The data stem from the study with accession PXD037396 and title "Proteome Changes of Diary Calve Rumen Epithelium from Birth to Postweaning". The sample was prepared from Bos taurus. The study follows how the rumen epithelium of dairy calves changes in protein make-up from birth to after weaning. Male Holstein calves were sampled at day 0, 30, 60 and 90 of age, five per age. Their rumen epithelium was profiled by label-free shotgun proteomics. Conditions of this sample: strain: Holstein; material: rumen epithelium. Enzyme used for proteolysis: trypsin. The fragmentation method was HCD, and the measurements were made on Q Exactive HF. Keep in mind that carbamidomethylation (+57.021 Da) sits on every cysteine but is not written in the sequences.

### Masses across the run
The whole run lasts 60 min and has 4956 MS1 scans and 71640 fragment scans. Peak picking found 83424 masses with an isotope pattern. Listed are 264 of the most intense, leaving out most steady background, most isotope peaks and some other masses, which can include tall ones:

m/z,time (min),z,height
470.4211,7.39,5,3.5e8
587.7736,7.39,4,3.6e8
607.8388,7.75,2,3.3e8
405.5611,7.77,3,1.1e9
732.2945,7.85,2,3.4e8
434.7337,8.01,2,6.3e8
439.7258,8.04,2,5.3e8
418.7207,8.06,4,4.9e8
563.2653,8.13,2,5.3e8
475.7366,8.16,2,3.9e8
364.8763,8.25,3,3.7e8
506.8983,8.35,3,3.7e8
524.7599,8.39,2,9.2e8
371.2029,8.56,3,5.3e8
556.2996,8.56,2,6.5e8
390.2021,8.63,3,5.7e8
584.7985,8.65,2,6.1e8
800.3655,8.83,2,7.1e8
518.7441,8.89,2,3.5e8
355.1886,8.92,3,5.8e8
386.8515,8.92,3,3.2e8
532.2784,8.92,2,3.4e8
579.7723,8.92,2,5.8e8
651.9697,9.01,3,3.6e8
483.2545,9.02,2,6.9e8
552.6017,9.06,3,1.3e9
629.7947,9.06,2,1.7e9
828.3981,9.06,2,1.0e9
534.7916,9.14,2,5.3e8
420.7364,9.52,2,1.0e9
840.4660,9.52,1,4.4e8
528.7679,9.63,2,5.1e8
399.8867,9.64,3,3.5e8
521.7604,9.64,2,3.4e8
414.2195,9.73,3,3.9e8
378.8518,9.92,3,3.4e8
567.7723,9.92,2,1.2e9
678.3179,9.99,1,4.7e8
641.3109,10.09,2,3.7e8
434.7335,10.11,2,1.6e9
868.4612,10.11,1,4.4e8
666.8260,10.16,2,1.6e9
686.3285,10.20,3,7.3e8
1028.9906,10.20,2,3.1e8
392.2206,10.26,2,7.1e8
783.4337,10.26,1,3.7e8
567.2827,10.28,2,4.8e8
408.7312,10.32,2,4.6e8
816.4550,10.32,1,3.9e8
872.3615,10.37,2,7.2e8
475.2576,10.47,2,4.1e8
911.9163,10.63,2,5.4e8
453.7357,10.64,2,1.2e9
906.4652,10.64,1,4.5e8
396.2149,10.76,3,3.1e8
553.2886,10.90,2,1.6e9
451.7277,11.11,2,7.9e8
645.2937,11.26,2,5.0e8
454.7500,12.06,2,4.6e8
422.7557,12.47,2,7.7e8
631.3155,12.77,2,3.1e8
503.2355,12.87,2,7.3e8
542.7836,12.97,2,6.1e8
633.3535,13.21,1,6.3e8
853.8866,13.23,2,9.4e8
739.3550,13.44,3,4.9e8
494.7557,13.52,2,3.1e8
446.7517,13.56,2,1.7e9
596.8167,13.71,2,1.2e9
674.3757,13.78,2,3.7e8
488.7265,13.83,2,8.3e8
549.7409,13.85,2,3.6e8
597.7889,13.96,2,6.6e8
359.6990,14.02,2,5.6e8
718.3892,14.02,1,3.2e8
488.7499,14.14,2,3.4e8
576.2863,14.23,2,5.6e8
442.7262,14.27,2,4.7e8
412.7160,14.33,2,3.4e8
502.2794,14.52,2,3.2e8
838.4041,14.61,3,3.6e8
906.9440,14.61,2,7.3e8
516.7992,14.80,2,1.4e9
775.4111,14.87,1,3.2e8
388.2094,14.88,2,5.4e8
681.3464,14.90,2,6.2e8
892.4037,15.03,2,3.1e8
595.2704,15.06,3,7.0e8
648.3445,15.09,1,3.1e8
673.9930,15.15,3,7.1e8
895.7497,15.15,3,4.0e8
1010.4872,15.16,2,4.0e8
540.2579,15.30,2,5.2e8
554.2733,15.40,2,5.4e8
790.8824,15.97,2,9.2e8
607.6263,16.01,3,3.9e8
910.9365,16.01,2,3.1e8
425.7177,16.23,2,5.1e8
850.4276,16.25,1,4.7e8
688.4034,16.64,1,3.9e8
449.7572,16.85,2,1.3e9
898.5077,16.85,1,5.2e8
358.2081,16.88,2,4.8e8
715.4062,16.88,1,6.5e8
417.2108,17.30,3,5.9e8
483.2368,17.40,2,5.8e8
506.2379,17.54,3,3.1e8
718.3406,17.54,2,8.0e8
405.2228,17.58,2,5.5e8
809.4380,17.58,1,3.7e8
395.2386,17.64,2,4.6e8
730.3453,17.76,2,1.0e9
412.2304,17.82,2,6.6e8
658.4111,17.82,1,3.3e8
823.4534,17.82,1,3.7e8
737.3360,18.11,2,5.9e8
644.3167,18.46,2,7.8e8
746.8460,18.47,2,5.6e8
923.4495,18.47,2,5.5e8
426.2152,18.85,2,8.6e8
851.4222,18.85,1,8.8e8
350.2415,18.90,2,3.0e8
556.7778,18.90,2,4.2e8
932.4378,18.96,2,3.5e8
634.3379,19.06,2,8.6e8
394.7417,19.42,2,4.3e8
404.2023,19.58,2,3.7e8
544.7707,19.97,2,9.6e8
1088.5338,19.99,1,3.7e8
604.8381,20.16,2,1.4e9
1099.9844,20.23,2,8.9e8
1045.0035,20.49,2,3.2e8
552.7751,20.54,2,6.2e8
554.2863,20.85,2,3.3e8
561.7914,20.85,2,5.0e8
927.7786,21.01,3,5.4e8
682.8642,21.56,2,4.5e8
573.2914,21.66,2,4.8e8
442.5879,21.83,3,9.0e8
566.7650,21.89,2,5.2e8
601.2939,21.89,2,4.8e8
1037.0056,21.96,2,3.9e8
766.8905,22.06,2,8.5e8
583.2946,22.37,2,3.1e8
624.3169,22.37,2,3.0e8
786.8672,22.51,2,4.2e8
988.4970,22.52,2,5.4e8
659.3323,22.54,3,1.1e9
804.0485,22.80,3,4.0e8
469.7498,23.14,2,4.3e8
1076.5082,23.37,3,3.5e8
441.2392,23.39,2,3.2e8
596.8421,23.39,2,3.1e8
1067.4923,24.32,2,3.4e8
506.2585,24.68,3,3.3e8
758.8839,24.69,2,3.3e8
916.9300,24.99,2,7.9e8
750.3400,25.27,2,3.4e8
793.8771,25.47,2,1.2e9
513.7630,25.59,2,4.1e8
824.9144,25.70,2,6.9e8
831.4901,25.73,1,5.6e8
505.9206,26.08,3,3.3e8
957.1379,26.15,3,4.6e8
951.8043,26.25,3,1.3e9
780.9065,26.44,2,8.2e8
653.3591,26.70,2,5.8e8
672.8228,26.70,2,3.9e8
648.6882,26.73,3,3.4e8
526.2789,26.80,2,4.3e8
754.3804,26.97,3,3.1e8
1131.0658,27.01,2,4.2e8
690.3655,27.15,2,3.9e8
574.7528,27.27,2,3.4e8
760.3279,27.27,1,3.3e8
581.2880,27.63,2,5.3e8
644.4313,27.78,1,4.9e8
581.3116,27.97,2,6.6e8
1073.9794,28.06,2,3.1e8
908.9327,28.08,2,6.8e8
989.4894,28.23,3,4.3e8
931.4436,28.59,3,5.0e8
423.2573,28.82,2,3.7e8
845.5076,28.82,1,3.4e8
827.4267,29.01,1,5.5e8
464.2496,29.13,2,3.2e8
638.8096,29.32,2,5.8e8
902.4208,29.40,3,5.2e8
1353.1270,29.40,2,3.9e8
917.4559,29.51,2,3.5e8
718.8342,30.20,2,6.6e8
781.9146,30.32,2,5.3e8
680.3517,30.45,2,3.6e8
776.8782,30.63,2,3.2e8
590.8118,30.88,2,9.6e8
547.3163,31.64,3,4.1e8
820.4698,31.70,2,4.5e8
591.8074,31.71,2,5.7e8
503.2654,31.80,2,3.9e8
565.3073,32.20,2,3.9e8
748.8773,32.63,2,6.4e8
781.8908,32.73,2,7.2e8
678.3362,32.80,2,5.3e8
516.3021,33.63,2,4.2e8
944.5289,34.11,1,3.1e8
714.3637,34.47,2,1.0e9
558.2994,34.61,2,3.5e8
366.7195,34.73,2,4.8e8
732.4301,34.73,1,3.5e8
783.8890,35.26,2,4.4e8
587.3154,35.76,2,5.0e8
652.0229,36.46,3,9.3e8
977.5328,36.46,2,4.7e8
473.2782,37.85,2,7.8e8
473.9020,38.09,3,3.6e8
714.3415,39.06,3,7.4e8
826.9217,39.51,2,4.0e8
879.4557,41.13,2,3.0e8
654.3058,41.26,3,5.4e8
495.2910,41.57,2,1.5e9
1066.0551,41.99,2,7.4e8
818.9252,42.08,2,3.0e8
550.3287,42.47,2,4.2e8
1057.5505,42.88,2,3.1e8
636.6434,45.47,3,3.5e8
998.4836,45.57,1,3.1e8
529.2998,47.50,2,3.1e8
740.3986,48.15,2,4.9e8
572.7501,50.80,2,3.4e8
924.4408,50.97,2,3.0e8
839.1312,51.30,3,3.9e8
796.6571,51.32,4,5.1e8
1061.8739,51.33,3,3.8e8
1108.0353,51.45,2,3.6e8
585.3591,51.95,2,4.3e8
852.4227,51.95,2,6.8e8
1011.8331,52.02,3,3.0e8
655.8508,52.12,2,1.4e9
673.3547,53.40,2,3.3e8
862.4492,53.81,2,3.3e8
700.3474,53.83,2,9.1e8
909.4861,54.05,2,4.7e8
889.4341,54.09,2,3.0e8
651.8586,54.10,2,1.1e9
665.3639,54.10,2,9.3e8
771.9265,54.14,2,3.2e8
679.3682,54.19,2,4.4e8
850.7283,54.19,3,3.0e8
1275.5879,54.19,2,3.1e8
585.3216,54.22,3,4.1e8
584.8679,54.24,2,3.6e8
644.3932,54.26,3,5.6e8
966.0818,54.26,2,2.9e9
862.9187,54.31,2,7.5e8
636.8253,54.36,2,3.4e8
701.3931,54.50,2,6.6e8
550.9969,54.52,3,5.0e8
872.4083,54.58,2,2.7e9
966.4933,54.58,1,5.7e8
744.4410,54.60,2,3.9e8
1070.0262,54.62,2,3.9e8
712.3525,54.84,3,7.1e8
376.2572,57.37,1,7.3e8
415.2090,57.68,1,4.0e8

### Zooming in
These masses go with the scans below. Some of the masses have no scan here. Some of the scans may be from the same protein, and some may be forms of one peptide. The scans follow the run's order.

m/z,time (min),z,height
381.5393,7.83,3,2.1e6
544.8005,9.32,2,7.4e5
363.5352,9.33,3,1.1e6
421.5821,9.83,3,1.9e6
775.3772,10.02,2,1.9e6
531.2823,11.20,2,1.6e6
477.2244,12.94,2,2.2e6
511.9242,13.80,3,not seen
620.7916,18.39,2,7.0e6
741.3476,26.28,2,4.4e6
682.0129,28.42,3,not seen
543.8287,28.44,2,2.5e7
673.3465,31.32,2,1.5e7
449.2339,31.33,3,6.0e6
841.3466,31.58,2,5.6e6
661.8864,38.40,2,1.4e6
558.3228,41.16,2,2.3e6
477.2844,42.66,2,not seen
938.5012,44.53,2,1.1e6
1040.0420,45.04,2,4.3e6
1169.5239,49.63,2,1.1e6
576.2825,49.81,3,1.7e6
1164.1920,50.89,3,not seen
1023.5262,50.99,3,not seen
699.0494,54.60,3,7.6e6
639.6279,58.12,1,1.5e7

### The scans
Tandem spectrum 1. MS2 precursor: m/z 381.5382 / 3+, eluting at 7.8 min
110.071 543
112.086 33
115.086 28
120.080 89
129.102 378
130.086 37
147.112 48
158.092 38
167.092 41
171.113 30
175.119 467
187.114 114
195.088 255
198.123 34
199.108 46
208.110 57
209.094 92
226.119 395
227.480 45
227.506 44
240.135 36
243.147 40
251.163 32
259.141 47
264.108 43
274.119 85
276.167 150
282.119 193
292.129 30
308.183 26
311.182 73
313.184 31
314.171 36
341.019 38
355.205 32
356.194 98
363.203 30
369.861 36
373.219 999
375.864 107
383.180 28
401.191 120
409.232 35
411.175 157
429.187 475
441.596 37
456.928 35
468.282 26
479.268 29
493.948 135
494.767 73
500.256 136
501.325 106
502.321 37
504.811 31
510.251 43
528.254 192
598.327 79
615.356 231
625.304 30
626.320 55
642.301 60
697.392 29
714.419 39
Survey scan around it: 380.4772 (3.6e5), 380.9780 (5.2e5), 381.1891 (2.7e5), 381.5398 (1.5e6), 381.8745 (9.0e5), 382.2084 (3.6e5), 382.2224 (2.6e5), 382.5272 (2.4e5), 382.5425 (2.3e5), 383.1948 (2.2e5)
What each peak is: [(175.119, "y1 +R"), (276.167, "y2 +T"), (373.219, "y3 +P"), (187.114, "y3 2+"), (251.163, "y4 2+ +K"), (615.356, "y5 +N"), (308.183, "y5 2+"), (714.419, "y6 +V"), (195.088, "b2 +HG"), (282.119, "b3 +S"), (429.187, "b4 +F"), (528.254, "b5 +V"), (642.301, "b6 +N"), (158.092, "y1-NH3"), (259.141, "y2-NH3"), (355.205, "y3-H2O"), (356.194, "y3-NH3"), (598.327, "y5-NH3"), (697.392, "y6-NH3"), (494.767, "y9-NH3 2+"), (264.108, "b3-H2O"), (411.175, "b4-H2O"), (510.251, "b5-H2O"), (167.092, "a2"), (401.191, "a4"), (375.864, "p-NH3 3+"), (171.113, "internal PT-CO"), (199.108, "internal PT"), (243.147, "internal NK"), (274.119, "internal GSF-H2O"), (292.129, "internal GSF"), (110.071, "imm(H)"), (112.086, "imm(R-NH3)"), (120.080, "imm(F)")]
Rank 1: HGSFVNKPTR
Confidence: firm
Source protein: SHC-transforming protein 1 (SHC1, Q0IIE2)

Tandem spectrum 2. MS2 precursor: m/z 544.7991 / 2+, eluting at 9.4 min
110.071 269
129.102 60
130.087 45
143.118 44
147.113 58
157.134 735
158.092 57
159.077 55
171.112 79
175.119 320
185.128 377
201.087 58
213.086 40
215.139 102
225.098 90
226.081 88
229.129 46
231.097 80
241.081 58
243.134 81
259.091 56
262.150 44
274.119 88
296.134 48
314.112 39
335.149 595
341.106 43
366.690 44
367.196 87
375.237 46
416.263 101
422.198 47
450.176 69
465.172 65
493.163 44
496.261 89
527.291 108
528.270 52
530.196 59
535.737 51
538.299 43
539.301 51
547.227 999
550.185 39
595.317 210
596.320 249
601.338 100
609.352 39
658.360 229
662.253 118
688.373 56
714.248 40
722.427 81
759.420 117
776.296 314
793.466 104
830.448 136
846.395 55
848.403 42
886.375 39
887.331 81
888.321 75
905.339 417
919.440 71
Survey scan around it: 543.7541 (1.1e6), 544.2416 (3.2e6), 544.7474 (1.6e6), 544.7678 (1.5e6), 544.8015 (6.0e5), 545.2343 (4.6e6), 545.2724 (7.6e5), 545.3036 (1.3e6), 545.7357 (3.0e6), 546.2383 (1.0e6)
What each peak is: [(175.119, "y1 +R"), (496.261, "y4 +PSH"), (609.352, "y5 +L"), (722.427, "y6 +L"), (793.466, "y7 +A"), (159.077, "b2 +AS"), (296.134, "b3 +H"), (158.092, "y1-NH3"), (759.420, "b8-H2O"), (110.071, "imm(H)")]
Rank 1: ASHALLPSHR
Confidence: good
Source protein: Apoptotic chromatin condensation inducer 1 (ACIN1, A0ABI0NNR2)

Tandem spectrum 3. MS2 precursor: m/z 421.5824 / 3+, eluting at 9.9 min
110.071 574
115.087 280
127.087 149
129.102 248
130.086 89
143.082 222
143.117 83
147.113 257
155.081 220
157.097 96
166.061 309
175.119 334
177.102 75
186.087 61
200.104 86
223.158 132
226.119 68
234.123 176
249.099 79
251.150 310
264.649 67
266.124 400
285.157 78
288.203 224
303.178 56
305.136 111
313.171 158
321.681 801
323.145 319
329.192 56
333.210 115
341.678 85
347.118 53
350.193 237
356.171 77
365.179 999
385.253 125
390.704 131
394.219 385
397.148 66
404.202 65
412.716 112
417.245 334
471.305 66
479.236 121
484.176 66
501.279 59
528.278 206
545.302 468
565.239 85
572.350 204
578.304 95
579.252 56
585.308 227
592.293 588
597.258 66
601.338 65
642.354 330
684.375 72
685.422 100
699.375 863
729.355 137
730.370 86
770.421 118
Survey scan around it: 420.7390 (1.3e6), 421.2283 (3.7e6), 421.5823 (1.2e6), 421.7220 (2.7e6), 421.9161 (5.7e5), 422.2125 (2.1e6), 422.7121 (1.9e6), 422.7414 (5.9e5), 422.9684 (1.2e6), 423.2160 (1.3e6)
What each peak is: [(175.119, "y1 +R"), (471.305, "y4 +AKP"), (572.350, "y5 +T"), (479.236, "b4"), (578.304, "b5 +V"), (110.071, "imm(H)")]
Rank 1: HNVQVLTAKPR
Confidence: good
Source protein: Chondroitin sulfate proteoglycan 4 (CSPG4, F1MY84)
Probably co-isolated: AAGPQEIR (2+), giving b2 143.082, b3 200.104, y2 288.203, y3 417.245, y4 545.302, y5 642.354, y6 699.375

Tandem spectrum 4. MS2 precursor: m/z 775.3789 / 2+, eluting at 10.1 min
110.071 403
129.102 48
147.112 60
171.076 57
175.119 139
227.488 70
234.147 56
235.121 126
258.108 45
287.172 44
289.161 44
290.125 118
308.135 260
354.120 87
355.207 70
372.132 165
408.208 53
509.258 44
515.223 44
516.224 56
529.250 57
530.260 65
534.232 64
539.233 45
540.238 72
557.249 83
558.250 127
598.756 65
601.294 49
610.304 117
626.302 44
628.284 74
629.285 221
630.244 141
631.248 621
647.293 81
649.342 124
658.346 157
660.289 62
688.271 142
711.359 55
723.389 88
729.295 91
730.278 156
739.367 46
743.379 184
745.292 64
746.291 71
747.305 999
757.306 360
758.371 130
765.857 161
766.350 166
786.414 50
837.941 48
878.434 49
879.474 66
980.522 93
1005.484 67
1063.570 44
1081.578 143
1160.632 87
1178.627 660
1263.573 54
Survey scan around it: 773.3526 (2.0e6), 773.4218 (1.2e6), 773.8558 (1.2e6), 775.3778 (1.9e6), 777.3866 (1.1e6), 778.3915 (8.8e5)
What each peak is: [(147.112, "y1 +K"), (234.147, "y2 +S"), (408.208, "y4 +SS"), (509.258, "y5 +T"), (610.304, "y6 +T"), (723.389, "y7 +I"), (879.474, "y9 +GV"), (980.522, "y10 +T"), (1081.578, "y11 +T"), (1178.627, "y12 +P"), (658.346, "y13 2+ +H"), (372.132, "b3 +SM[Oxidation]H"), (129.102, "y1-H2O"), (1063.570, "y11-H2O"), (1160.632, "y12-H2O"), (649.342, "y13-H2O 2+"), (171.076, "b2-CH4SO"), (308.135, "b3-CH4SO"), (354.120, "b3-H2O"), (743.379, "p-CH4SO 2+"), (110.071, "imm(H)")]
Rank 1: SM[Oxidation]HPTTGVITTSSSK
Confidence: firm
Source protein: Desmocollin-2 (DSC2, P33545)

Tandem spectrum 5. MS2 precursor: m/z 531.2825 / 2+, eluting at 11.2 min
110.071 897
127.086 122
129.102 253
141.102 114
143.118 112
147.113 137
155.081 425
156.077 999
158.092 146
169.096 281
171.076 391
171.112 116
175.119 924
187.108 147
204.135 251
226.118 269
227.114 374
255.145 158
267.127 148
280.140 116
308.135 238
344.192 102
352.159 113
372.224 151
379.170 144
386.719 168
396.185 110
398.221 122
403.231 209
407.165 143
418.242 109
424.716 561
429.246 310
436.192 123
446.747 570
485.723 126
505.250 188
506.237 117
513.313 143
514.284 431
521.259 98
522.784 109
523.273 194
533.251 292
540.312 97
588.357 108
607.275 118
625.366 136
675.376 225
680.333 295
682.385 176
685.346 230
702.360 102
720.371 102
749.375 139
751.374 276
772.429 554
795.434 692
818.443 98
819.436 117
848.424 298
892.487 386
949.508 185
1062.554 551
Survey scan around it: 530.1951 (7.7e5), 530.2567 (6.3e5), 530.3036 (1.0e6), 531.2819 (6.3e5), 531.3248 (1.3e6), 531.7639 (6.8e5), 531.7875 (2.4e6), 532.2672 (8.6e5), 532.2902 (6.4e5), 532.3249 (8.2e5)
What each peak is: [(175.119, "y1 +R"), (675.376, "y6"), (772.429, "y7 +P"), (386.719, "y7 2+"), (158.092, "y1-NH3"), (171.076, "b2-H2O")]
Rank 1: TSTPSSVQVR
Confidence: good
Source protein: Apoptotic chromatin condensation inducer 1 (ACIN1, A0ABI0NNR2)

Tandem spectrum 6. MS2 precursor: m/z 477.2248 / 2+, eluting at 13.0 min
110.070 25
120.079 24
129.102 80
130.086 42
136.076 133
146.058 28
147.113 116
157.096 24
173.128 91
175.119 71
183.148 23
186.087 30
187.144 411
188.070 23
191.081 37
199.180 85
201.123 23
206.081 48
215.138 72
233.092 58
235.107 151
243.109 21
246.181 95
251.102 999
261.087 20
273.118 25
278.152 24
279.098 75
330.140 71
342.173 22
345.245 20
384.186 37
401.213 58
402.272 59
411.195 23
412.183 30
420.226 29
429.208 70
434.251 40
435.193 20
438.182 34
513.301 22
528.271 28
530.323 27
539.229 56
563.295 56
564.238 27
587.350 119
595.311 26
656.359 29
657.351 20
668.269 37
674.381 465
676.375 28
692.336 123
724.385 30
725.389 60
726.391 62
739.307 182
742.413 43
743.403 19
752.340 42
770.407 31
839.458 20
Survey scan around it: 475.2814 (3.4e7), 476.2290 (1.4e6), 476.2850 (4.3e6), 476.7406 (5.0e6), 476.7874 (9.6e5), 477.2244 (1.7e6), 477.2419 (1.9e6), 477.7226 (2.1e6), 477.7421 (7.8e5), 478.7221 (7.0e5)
What each peak is: [(147.113, "y1 +K"), (278.152, "y2 +M"), (438.182, "y3 +C"), (539.229, "y4 +T"), (668.269, "y5 +E"), (739.307, "y6 +A"), (215.138, "b2 +TL"), (129.102, "y1-H2O"), (130.086, "y1-NH3"), (187.144, "a2")]
Rank 1: TLAETCMK
Confidence: firm
Source protein: Desmocollin-2 (DSC2, P33545)

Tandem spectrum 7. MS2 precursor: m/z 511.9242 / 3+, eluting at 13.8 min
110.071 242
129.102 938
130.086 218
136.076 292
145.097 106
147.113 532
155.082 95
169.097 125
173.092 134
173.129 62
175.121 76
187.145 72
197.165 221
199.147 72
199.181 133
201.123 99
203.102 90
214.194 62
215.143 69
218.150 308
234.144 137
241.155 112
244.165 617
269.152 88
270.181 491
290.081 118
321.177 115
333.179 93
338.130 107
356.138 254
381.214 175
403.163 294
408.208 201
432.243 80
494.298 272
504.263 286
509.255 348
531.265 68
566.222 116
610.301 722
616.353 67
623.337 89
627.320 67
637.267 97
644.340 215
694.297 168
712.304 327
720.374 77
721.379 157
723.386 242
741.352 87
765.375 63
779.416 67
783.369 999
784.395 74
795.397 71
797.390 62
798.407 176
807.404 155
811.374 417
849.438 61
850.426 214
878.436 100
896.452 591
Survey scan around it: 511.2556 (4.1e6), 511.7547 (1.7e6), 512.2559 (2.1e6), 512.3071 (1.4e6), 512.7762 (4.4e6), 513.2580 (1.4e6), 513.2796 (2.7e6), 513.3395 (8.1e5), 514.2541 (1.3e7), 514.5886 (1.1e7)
Relative to scan 4, the neutral mass is about 15.99 Da lighter. Recurring here: scan 4's y1, y2, y4, y5, y6 and y7. Shifted by that mass: scan 4's b3 to 356.138.
What each peak is: [(147.113, "y1 +K"), (234.144, "y2 +S"), (321.177, "y3 +S"), (408.208, "y4 +S"), (509.255, "y5 +T"), (610.301, "y6 +T"), (723.386, "y7 +I"), (356.138, "b3 +SMH"), (712.304, "b7"), (811.374, "b8 +V"), (129.102, "y1-H2O"), (130.086, "y1-NH3"), (338.130, "b3-H2O"), (694.297, "b7-H2O"), (270.181, "internal GVI"), (110.071, "imm(H)")]
Rank 1: SMHPTTGVITTSSSK
Confidence: firm
Source protein: Desmocollin-2 (DSC2, P33545)

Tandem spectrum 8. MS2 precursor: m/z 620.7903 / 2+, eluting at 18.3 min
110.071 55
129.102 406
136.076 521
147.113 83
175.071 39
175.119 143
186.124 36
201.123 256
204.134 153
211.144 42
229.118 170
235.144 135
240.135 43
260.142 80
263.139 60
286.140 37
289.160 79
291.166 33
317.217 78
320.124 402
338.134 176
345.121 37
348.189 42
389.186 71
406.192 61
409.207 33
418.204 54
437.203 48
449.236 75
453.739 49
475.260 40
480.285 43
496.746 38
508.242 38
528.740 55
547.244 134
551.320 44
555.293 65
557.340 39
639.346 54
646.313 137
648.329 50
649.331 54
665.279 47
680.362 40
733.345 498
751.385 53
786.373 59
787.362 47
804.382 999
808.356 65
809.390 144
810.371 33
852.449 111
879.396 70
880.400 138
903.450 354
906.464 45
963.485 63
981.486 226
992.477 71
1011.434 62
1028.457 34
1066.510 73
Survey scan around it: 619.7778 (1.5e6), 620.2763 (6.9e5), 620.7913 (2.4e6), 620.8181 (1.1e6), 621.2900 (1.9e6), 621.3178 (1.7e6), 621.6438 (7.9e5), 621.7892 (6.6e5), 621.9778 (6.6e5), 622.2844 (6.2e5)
What each peak is: [(175.119, "y1 +R"), (289.160, "y2 +N"), (418.204, "y3 +E"), (547.244, "y4 +E"), (646.313, "y5 +V"), (733.345, "y6 +S"), (804.382, "y7 +A"), (903.450, "y8 +V"), (1066.510, "y9 +Y"), (175.071, "b2 +SS"), (338.134, "b3 +Y"), (437.203, "b4 +V"), (508.242, "b5 +A"), (786.373, "y7-H2O"), (787.362, "y7-NH3"), (320.124, "b3-H2O"), (409.207, "a4"), (201.123, "internal VE-CO"), (229.118, "internal VE"), (235.144, "internal YV-CO"), (263.139, "internal YV"), (136.076, "imm(Y)")]
Rank 1: SSYVASVEENR
Confidence: firm
Source protein: Desmocollin-2 (DSC2, P33545)
Probably co-isolated: MKETAEAYLGK (2+), giving y1 147.113, y2 204.134, b2 260.142, y3 317.217, b3 389.186, y5 551.320, y6 680.362, y8 852.449, y9 981.486

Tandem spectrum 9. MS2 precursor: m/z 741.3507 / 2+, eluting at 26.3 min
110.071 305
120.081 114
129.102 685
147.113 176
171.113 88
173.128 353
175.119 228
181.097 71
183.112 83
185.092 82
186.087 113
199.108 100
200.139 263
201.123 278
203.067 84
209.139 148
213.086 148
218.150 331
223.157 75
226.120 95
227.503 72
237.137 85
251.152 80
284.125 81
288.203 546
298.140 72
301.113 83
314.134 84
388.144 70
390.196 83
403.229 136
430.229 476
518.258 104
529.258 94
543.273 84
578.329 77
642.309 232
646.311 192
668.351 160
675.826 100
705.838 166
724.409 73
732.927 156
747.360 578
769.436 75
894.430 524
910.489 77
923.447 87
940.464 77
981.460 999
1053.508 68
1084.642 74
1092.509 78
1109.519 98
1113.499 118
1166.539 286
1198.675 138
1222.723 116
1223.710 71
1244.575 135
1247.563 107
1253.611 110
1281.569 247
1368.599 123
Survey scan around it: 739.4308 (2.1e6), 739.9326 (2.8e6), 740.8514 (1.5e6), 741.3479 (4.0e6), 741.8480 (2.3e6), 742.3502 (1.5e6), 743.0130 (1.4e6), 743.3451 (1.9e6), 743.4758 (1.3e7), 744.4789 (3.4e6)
What each peak is: [(175.119, "y1 +R"), (288.203, "y2 +L"), (403.229, "y3 +D"), (518.258, "y4 +D"), (646.311, "y5 +Q"), (747.360, "y6 +T"), (894.430, "y7 +F"), (981.460, "y8 +S"), (1109.519, "y9 +Q"), (1166.539, "y10 +G"), (1281.569, "y11 +D"), (1368.599, "y12 +S"), (201.123, "b2 +LS"), (183.112, "b2-H2O"), (298.140, "b3-H2O"), (173.128, "a2"), (186.087, "internal GQ"), (203.067, "internal SD"), (301.113, "internal DGQ"), (388.144, "internal SDGQ"), (120.081, "imm(F)")]
Rank 1: LSDGQSFTQDDLR
Confidence: firm
Source protein: Chondroitin sulfate proteoglycan 4 (CSPG4, F1MY84)

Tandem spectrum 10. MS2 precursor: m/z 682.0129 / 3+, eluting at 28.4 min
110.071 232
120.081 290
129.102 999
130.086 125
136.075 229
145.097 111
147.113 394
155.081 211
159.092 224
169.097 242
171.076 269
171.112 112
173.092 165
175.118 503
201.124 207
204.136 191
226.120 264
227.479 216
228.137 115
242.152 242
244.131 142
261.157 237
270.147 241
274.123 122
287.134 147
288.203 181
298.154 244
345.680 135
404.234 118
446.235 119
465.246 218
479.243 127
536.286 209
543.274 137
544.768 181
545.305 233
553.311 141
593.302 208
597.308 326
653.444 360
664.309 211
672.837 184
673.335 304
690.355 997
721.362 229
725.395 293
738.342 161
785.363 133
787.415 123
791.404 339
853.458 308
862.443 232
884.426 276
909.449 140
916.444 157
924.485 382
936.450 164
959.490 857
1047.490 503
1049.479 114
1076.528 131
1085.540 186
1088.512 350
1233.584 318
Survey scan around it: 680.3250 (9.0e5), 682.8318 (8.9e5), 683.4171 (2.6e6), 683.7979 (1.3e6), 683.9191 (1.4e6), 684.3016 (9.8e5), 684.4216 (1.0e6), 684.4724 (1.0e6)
What each peak is: [(175.118, "y1 +R"), (446.235, "y4 +SPS"), (593.302, "y5 +F"), (690.355, "y6 +P"), (345.680, "y6 2+"), (791.404, "y7 +T"), (862.443, "y8 +A"), (959.490, "y9 +P"), (673.335, "y13 2+"), (173.092, "b2 +TA"), (545.305, "b5 +KPF"), (479.243, "b10 2+"), (1085.540, "b11 +Q"), (543.274, "b11 2+"), (155.081, "b2-H2O"), (145.097, "a2"), (120.081, "imm(F)")]
Rank 1: TAKPFPGSGNQPATPFSPSR
Confidence: firm
Source protein: Synaptopodin-2 (SYNPO2, A0AAA9SG98)
Probably co-isolated: KWYYNAAGFNK (2+), giving y1 147.113, y2 261.157, y4 465.246, y5 536.286, y7 721.362, y8 884.426, y9 1047.490

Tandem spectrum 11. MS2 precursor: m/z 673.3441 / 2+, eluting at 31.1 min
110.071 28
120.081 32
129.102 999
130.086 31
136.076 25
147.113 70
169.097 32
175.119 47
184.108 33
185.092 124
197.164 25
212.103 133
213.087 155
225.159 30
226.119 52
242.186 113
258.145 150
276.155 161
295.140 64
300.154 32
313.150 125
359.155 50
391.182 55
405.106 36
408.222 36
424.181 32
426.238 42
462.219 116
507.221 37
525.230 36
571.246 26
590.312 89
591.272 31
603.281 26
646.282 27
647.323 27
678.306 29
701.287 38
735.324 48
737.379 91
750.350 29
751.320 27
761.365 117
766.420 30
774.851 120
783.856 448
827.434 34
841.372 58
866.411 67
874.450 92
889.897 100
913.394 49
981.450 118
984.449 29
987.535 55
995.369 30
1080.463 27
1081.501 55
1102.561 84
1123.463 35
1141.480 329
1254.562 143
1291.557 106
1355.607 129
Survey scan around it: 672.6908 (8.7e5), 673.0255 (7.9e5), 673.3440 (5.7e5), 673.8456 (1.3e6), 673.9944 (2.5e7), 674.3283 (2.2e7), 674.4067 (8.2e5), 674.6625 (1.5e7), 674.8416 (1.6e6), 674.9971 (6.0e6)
What each peak is: [(175.119, "y1 +R"), (647.323, "y5"), (761.365, "y6 +N"), (874.450, "y7 +I"), (987.535, "y8 +L"), (1102.561, "y9 +D"), (359.155, "b3 +DKD"), (226.119, "b2-H2O")]
Rank 1: DKDLINTANWR
Confidence: good
Source protein: Desmocollin-2 (DSC2, P33545) (or a close relative)

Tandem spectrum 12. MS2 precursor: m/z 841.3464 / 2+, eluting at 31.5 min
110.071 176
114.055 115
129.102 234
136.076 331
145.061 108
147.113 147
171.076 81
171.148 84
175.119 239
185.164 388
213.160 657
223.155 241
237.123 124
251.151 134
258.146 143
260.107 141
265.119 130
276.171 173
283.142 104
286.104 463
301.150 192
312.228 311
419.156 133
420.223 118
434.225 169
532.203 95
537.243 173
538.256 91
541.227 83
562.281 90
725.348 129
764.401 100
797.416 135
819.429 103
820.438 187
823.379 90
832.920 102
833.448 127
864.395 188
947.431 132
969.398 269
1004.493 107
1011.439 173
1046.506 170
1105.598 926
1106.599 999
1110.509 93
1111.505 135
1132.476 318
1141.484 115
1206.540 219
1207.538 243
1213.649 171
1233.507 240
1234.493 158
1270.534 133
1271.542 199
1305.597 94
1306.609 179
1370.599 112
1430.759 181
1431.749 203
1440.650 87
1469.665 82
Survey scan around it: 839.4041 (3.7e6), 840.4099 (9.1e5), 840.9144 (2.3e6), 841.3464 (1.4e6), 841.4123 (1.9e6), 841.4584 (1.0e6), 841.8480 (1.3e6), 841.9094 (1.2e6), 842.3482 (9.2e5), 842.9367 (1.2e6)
What each peak is: [(147.113, "y1 +K"), (434.225, "y4 +DTA"), (562.281, "y5 +Q"), (725.348, "y6 +Y"), (969.398, "y8 +ED"), (1132.476, "y9 +Y"), (1233.507, "y10 +T"), (129.102, "y1-H2O"), (532.203, "b5-H2O"), (136.076, "imm(Y)")]
Rank 1: EN[Deamidated]GFTYEDYQDTAK
Confidence: good
Source protein: a variant or close relative of Purine nucleoside phosphorylase (PNP, P55859)

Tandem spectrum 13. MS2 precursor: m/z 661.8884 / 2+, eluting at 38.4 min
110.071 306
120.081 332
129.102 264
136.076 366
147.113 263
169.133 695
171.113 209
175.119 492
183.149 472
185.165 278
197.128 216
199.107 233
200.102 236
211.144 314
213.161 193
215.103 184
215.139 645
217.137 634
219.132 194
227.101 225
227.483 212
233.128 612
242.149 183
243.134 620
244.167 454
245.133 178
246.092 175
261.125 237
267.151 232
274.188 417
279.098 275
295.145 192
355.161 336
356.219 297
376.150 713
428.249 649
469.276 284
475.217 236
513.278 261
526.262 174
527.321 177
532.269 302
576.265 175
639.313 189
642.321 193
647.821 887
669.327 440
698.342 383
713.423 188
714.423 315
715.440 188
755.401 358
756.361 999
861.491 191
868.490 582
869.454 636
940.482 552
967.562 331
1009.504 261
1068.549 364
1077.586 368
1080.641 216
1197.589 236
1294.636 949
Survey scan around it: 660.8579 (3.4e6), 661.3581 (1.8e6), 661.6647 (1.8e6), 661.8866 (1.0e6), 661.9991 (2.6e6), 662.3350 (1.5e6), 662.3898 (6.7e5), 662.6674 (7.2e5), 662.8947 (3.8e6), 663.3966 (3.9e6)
What each peak is: [(147.113, "y1 +K"), (513.278, "y4 +HQT"), (642.321, "y5 +E"), (755.401, "y6 +L"), (868.490, "y7 +L"), (967.562, "y8 +V"), (1080.641, "y9 +L"), (243.134, "b2 +EI"), (356.219, "b3 +L"), (129.102, "y1-H2O"), (215.139, "a2"), (110.071, "imm(H)")]
Rank 1: EILVLLEHQTK
Confidence: firm
Source protein: Desmocollin-2 (DSC2, P33545)

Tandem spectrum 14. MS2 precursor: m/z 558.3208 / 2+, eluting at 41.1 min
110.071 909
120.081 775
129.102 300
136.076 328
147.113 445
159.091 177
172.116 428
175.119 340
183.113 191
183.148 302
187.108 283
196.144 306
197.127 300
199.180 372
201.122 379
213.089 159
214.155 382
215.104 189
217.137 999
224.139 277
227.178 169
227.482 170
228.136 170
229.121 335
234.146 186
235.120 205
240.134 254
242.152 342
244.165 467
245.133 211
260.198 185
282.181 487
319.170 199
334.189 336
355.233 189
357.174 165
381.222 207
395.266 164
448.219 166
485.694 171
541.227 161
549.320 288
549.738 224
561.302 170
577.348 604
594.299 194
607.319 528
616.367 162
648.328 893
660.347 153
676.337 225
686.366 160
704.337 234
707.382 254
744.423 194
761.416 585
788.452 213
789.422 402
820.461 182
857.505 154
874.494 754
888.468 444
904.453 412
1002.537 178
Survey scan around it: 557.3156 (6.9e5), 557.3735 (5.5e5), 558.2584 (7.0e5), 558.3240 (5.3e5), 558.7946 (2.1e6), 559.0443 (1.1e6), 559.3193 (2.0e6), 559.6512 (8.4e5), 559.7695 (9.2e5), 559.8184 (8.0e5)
What each peak is: [(175.119, "y1 +R"), (319.170, "y3 +GS"), (448.219, "y4 +E"), (561.302, "y5 +L"), (648.328, "y6 +S"), (761.416, "y7 +L"), (874.494, "y8 +L"), (242.152, "b2 +QL"), (355.233, "b3 +L"), (224.139, "b2-H2O"), (214.155, "a2"), (549.320, "p-H2O 2+")]
Rank 1: QLLLSLEGSR
Confidence: firm
Source protein: Chondroitin sulfate proteoglycan 4 (CSPG4, F1MY84)

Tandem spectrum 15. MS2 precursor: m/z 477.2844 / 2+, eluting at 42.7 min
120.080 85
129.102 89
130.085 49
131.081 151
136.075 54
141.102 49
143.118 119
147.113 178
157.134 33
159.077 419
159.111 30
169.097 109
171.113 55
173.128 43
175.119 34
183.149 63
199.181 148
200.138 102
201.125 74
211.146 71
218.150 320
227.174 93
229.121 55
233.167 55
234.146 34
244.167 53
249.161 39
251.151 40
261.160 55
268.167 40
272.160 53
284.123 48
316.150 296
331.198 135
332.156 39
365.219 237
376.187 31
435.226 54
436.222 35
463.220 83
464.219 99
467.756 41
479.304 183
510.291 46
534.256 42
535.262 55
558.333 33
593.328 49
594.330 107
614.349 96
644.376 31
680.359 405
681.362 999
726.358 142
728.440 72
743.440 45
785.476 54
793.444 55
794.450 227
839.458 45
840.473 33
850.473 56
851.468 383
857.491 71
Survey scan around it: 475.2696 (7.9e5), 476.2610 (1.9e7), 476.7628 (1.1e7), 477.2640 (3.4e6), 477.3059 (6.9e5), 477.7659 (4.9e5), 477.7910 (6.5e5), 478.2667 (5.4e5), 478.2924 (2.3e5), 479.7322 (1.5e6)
What each peak is: [(147.113, "y1 +K"), (234.146, "y2 +S"), (331.198, "y3 +P"), (785.476, "y7"), (169.097, "b2 +PA"), (268.167, "b3 +V"), (510.291, "b5 +LE"), (129.102, "y1-H2O"), (130.085, "y1-NH3"), (141.102, "a2")]
Rank 1: PAVLEIPSK
Confidence: fair
Source protein: V-type proton ATPase subunit F (ATP6V1F, Q28029), if the peptide is right

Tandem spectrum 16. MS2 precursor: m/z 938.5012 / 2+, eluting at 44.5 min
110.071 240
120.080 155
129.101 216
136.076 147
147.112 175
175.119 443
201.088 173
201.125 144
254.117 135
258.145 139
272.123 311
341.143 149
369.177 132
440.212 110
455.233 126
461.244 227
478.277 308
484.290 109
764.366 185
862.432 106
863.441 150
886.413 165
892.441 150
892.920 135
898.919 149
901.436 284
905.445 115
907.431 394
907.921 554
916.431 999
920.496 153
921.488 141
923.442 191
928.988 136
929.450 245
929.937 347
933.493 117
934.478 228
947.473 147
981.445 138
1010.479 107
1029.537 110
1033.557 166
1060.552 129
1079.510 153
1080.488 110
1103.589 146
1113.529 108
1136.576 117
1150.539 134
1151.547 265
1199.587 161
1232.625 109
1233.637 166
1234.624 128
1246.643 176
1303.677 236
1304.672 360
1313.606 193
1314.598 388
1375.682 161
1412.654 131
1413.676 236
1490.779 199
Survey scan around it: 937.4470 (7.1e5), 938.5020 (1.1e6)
What each peak is: [(147.112, "y1 +K"), (933.493, "y8"), (1103.589, "y10 +AV"), (1232.625, "y11 +E"), (1303.677, "y12 +A"), (201.088, "b2 +EA"), (272.123, "b3 +A"), (129.101, "y1-H2O"), (258.145, "y2-H2O"), (254.117, "b3-H2O"), (928.988, "p-NH3 2+"), (1233.637, "y11 isotope"), (1304.672, "y12 isotope")]
Rank 1: EAALSVAEAVADKTELEK via the M+2 peak
Confidence: fair
Source protein: Ran GTPase-activating protein 1 (RANGAP1, A0A3Q1NF03), if the peptide is right

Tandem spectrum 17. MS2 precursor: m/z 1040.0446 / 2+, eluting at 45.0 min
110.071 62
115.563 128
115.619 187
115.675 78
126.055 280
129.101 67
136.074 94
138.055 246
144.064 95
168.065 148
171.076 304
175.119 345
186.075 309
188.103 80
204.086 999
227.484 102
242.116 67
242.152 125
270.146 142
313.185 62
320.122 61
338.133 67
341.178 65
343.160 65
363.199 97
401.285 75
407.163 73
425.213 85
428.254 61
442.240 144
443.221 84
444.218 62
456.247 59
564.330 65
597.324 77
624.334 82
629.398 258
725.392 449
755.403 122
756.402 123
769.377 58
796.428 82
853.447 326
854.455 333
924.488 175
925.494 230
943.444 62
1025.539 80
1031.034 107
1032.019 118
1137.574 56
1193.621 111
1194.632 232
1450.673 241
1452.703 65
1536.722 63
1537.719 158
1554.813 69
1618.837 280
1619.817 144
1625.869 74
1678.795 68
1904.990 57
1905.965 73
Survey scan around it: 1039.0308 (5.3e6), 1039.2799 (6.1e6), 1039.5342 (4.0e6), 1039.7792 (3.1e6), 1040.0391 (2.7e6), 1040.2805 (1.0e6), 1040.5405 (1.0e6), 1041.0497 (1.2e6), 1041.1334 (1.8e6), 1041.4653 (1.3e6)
What each peak is: [(175.119, "y1 +R"), (401.285, "y3 +IL"), (629.398, "y5 +VE"), (564.330, "y9 2+"), (338.133, "b3 +SSY"), (1450.673, "b13"), (1678.795, "b15 +VE"), (1904.990, "b17 +IL"), (1554.813, "y13-NH3"), (1625.869, "y14-NH3"), (320.122, "b3-H2O"), (1031.034, "p-H2O 2+"), (136.074, "imm(Y)")]
Rank 1: SSYVASVEENRIDVEILR
Confidence: good
Source protein: Desmocollin-2 (DSC2, P33545)

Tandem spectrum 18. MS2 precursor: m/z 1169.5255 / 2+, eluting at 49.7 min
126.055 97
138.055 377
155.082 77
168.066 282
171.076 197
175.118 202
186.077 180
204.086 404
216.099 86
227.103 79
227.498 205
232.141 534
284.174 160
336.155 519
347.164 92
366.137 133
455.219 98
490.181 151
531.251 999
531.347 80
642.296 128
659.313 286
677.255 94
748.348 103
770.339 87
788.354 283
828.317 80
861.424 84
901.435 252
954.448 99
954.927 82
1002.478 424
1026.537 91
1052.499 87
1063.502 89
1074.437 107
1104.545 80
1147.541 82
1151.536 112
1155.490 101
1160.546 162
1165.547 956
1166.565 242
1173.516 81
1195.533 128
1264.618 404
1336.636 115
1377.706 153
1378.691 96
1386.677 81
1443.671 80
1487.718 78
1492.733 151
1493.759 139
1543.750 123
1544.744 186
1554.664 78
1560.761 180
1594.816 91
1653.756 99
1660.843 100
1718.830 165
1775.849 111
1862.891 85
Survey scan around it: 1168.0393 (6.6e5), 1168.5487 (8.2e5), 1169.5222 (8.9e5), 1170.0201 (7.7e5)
What each peak is: [(175.118, "y1 +R"), (232.141, "y2 +G"), (347.164, "y3 +N[Deamidated]"), (531.251, "y5 +PS"), (659.313, "y6 +Q"), (788.354, "y7 +E"), (901.435, "y8 +L"), (1002.478, "y9 +T"), (1165.547, "y10 +Y"), (1264.618, "y11 +V"), (1377.706, "y12 +L"), (1492.733, "y13 +D"), (1718.830, "y15 +PE"), (1775.849, "y16 +G"), (1862.891, "y17 +S"), (1074.437, "b11"), (770.339, "y7-H2O"), (1147.541, "y10-H2O"), (1155.490, "b12-H2O"), (155.082, "internal GP"), (227.103, "internal PE")]
Rank 1: GTDSDSGPEDLVYTLEQPSN[Deamidated]GR
Confidence: firm
Source protein: Chondroitin sulfate proteoglycan 4 (CSPG4, F1MY84)

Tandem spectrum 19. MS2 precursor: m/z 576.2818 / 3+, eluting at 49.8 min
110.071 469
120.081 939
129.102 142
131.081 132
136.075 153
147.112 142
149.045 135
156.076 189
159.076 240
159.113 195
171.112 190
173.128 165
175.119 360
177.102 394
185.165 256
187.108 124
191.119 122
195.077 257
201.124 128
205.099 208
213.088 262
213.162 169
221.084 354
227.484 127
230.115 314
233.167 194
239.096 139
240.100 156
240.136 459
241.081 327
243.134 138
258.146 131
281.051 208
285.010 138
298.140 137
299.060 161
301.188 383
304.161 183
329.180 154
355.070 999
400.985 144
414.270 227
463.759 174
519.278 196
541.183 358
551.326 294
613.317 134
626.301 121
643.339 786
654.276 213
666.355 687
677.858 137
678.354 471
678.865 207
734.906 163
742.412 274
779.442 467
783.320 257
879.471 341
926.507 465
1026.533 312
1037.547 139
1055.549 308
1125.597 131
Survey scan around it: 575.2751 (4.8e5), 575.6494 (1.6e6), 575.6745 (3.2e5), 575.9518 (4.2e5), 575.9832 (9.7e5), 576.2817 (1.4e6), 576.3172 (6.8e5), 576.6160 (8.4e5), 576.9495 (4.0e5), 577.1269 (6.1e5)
What each peak is: [(147.112, "y1 +K"), (301.188, "y3 +GP"), (414.270, "y4 +L"), (551.326, "y5 +H"), (666.355, "y6 +D"), (779.442, "y7 +L"), (926.507, "y8 +F"), (463.759, "y8 2+"), (1055.549, "y9 +E"), (129.102, "y1-H2O"), (1037.547, "y9-H2O"), (519.278, "y9-H2O 2+"), (240.100, "b2-H2O"), (241.081, "b2-NH3"), (541.183, "b5-H2O"), (654.276, "b6-H2O"), (783.320, "b7-H2O"), (230.115, "a2"), (110.071, "imm(H)"), (120.081, "imm(F)")]
Rank 1: QEEDGLEFLDHLGPK
Confidence: firm
Source protein: Desmocollin-2 (DSC2, P33545)

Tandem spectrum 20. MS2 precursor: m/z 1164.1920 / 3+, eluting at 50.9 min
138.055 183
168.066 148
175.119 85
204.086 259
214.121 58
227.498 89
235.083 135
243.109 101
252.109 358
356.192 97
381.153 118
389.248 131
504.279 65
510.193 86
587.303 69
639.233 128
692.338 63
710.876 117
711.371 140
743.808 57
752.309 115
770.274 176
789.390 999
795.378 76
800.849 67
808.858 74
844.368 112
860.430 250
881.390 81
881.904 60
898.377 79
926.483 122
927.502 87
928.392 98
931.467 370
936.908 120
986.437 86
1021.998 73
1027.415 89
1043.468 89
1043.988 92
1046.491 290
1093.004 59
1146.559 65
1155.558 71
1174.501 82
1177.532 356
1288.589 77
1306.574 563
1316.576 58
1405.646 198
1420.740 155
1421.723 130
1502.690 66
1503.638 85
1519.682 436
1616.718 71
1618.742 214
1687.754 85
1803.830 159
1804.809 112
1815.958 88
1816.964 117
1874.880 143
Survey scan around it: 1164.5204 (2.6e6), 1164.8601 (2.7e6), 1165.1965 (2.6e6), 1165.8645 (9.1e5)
What each peak is: no ion series assigned
Rank 1: not identified

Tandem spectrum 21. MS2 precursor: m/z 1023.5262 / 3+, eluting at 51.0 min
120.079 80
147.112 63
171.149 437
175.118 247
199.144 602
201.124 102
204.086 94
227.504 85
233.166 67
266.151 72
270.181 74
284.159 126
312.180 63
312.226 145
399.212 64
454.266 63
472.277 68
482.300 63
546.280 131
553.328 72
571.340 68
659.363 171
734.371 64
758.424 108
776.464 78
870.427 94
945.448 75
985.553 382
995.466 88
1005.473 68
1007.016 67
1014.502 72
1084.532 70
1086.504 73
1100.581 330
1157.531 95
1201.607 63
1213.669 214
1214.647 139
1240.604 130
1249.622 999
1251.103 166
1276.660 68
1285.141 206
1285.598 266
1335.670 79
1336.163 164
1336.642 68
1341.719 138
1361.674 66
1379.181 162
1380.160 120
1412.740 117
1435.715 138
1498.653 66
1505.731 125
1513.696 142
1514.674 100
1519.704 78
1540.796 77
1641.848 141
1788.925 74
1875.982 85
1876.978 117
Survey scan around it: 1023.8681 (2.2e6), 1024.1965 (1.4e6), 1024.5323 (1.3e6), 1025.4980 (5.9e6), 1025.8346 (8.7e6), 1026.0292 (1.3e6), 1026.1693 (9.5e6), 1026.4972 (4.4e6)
What each peak is: [(175.118, "y1 +R"), (312.180, "y2 +H"), (399.212, "y3 +S"), (546.280, "y4 +F"), (659.363, "y5 +L"), (758.424, "y6 +V"), (985.553, "y9 +GGL"), (1100.581, "y10 +D"), (1213.669, "y11 +L"), (1341.719, "y12 +Q"), (1412.740, "y13 +A"), (1540.796, "y14 +Q"), (1641.848, "y15 +T"), (1788.925, "y16 +F"), (1875.982, "y17 +S"), (1007.016, "y18 2+ +H"), (1249.622, "y23 2+"), (1285.141, "y24 2+ +A"), (1435.715, "y27 2+ +LST"), (199.144, "b2 +VV"), (312.226, "b3 +L"), (571.340, "b6 +STA"), (1335.670, "b26 2+"), (1379.181, "b27 2+ +S"), (1240.604, "y23-H2O 2+"), (482.300, "b5-H2O"), (553.328, "b6-H2O"), (171.149, "a2"), (201.124, "internal LS"), (270.181, "internal GLV"), (120.079, "imm(F)"), (1336.163, "b26 2+ isotope"), (1876.978, "y17 isotope")]
Rank 1: VVLSTAPGTETHSFTQAQLDGGLVLFSHR
Confidence: firm
Source protein: Chondroitin sulfate proteoglycan 4 (CSPG4, F1MY84)

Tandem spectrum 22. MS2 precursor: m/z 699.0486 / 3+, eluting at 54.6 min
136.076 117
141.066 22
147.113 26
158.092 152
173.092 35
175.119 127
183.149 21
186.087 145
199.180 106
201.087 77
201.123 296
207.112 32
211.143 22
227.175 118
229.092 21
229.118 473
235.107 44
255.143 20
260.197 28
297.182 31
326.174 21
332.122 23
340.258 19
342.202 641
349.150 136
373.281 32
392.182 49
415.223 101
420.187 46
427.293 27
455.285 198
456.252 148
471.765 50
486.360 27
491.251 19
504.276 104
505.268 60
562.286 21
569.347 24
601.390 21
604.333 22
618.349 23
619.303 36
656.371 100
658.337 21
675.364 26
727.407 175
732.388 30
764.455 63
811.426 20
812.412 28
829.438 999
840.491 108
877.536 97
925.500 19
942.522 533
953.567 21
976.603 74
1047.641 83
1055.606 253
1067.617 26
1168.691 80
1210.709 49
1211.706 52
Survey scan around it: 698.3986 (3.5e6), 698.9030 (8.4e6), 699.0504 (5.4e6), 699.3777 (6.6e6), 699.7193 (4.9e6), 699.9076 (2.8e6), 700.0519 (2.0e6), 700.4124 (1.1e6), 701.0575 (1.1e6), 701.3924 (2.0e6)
What each peak is: [(175.119, "y1 +R"), (456.252, "y4 +PSP"), (569.347, "y5 +I"), (656.371, "y6 +S"), (727.407, "y7 +A"), (840.491, "y8 +L"), (953.567, "y9 +L"), (1067.617, "y10 +N"), (201.087, "b2 +AE"), (415.223, "b4 +IT"), (658.337, "b7 +TAA"), (158.092, "y1-NH3"), (255.143, "y2-NH3"), (173.092, "a2")]
Rank 1: AEITTAALDAANLLASIPSPR
Confidence: firm
Source protein: Chondroitin sulfate proteoglycan 4 (CSPG4, F1MY84)
Probably co-isolated: DILILPLDLTDR (2+), giving b2 229.118, b3 342.202, b4 455.285, y4 504.276, y5 619.303, y6 732.388, y7 829.438, y8 942.522, y9 1055.606, y10 1168.691

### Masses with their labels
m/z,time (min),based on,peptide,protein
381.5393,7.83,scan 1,HGSFVNKPTR,SHC1
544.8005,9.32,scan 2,ASHALLPSHR,ACIN1
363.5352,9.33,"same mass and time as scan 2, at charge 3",ASHALLPSHR,ACIN1
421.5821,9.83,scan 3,HNVQVLTAKPR,CSPG4
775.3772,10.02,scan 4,SM[Oxidation]HPTTGVITTSSSK,DSC2
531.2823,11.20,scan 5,TSTPSSVQVR,ACIN1
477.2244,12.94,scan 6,TLAETCMK,DSC2
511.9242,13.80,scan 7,SMHPTTGVITTSSSK,DSC2
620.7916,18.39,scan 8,SSYVASVEENR,DSC2
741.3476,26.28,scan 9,LSDGQSFTQDDLR,CSPG4
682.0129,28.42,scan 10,TAKPFPGSGNQPATPFSPSR,SYNPO2
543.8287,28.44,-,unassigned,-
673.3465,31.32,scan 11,DKDLINTANWR,DSC2 (or a close relative)
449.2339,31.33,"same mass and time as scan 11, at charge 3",DKDLINTANWR,DSC2 (or a close relative)
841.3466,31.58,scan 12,EN[Deamidated]GFTYEDYQDTAK,a variant or close relative of PNP
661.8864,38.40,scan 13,EILVLLEHQTK,DSC2
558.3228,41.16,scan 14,QLLLSLEGSR,CSPG4
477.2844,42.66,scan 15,PAVLEIPSK (uncertain),"ATP6V1F, if the peptide is right"
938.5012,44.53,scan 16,EAALSVAEAVADKTELEK via the M+2 peak (uncertain),"RANGAP1, if the peptide is right"
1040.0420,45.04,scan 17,SSYVASVEENRIDVEILR,DSC2
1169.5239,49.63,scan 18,GTDSDSGPEDLVYTLEQPSN[Deamidated]GR,CSPG4
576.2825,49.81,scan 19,QEEDGLEFLDHLGPK,DSC2
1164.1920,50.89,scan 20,unassigned,-
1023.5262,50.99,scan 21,VVLSTAPGTETHSFTQAQLDGGLVLFSHR,CSPG4
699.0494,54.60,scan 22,AEITTAALDAANLLASIPSPR,CSPG4
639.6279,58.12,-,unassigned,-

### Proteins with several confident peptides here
- Scans 2 and 5: 2 peptides of Apoptotic chromatin condensation inducer 1 (ACIN1, A0ABI0NNR2). These scans cover residues 554-563 and 691-700 of its 1334 residues.
- Scans 3, 9, 14, 18, 21 and 22: 6 peptides of Chondroitin sulfate proteoglycan 4 (CSPG4, F1MY84). These scans cover residues 838-850, 1496-1546, 1576-1585, 1718-1738 and 2252-2262 of its 2319 residues.
- Scans 4, 6, 7, 8, 11, 13, 17 and 19: 7 peptides of Desmocollin-2 (DSC2, P33545). These scans cover residues 62-72, 250-264, 312-329, 334-344, 838-852 and 855-862 of its 863 residues. 1 of the peptides could also come from a close relative.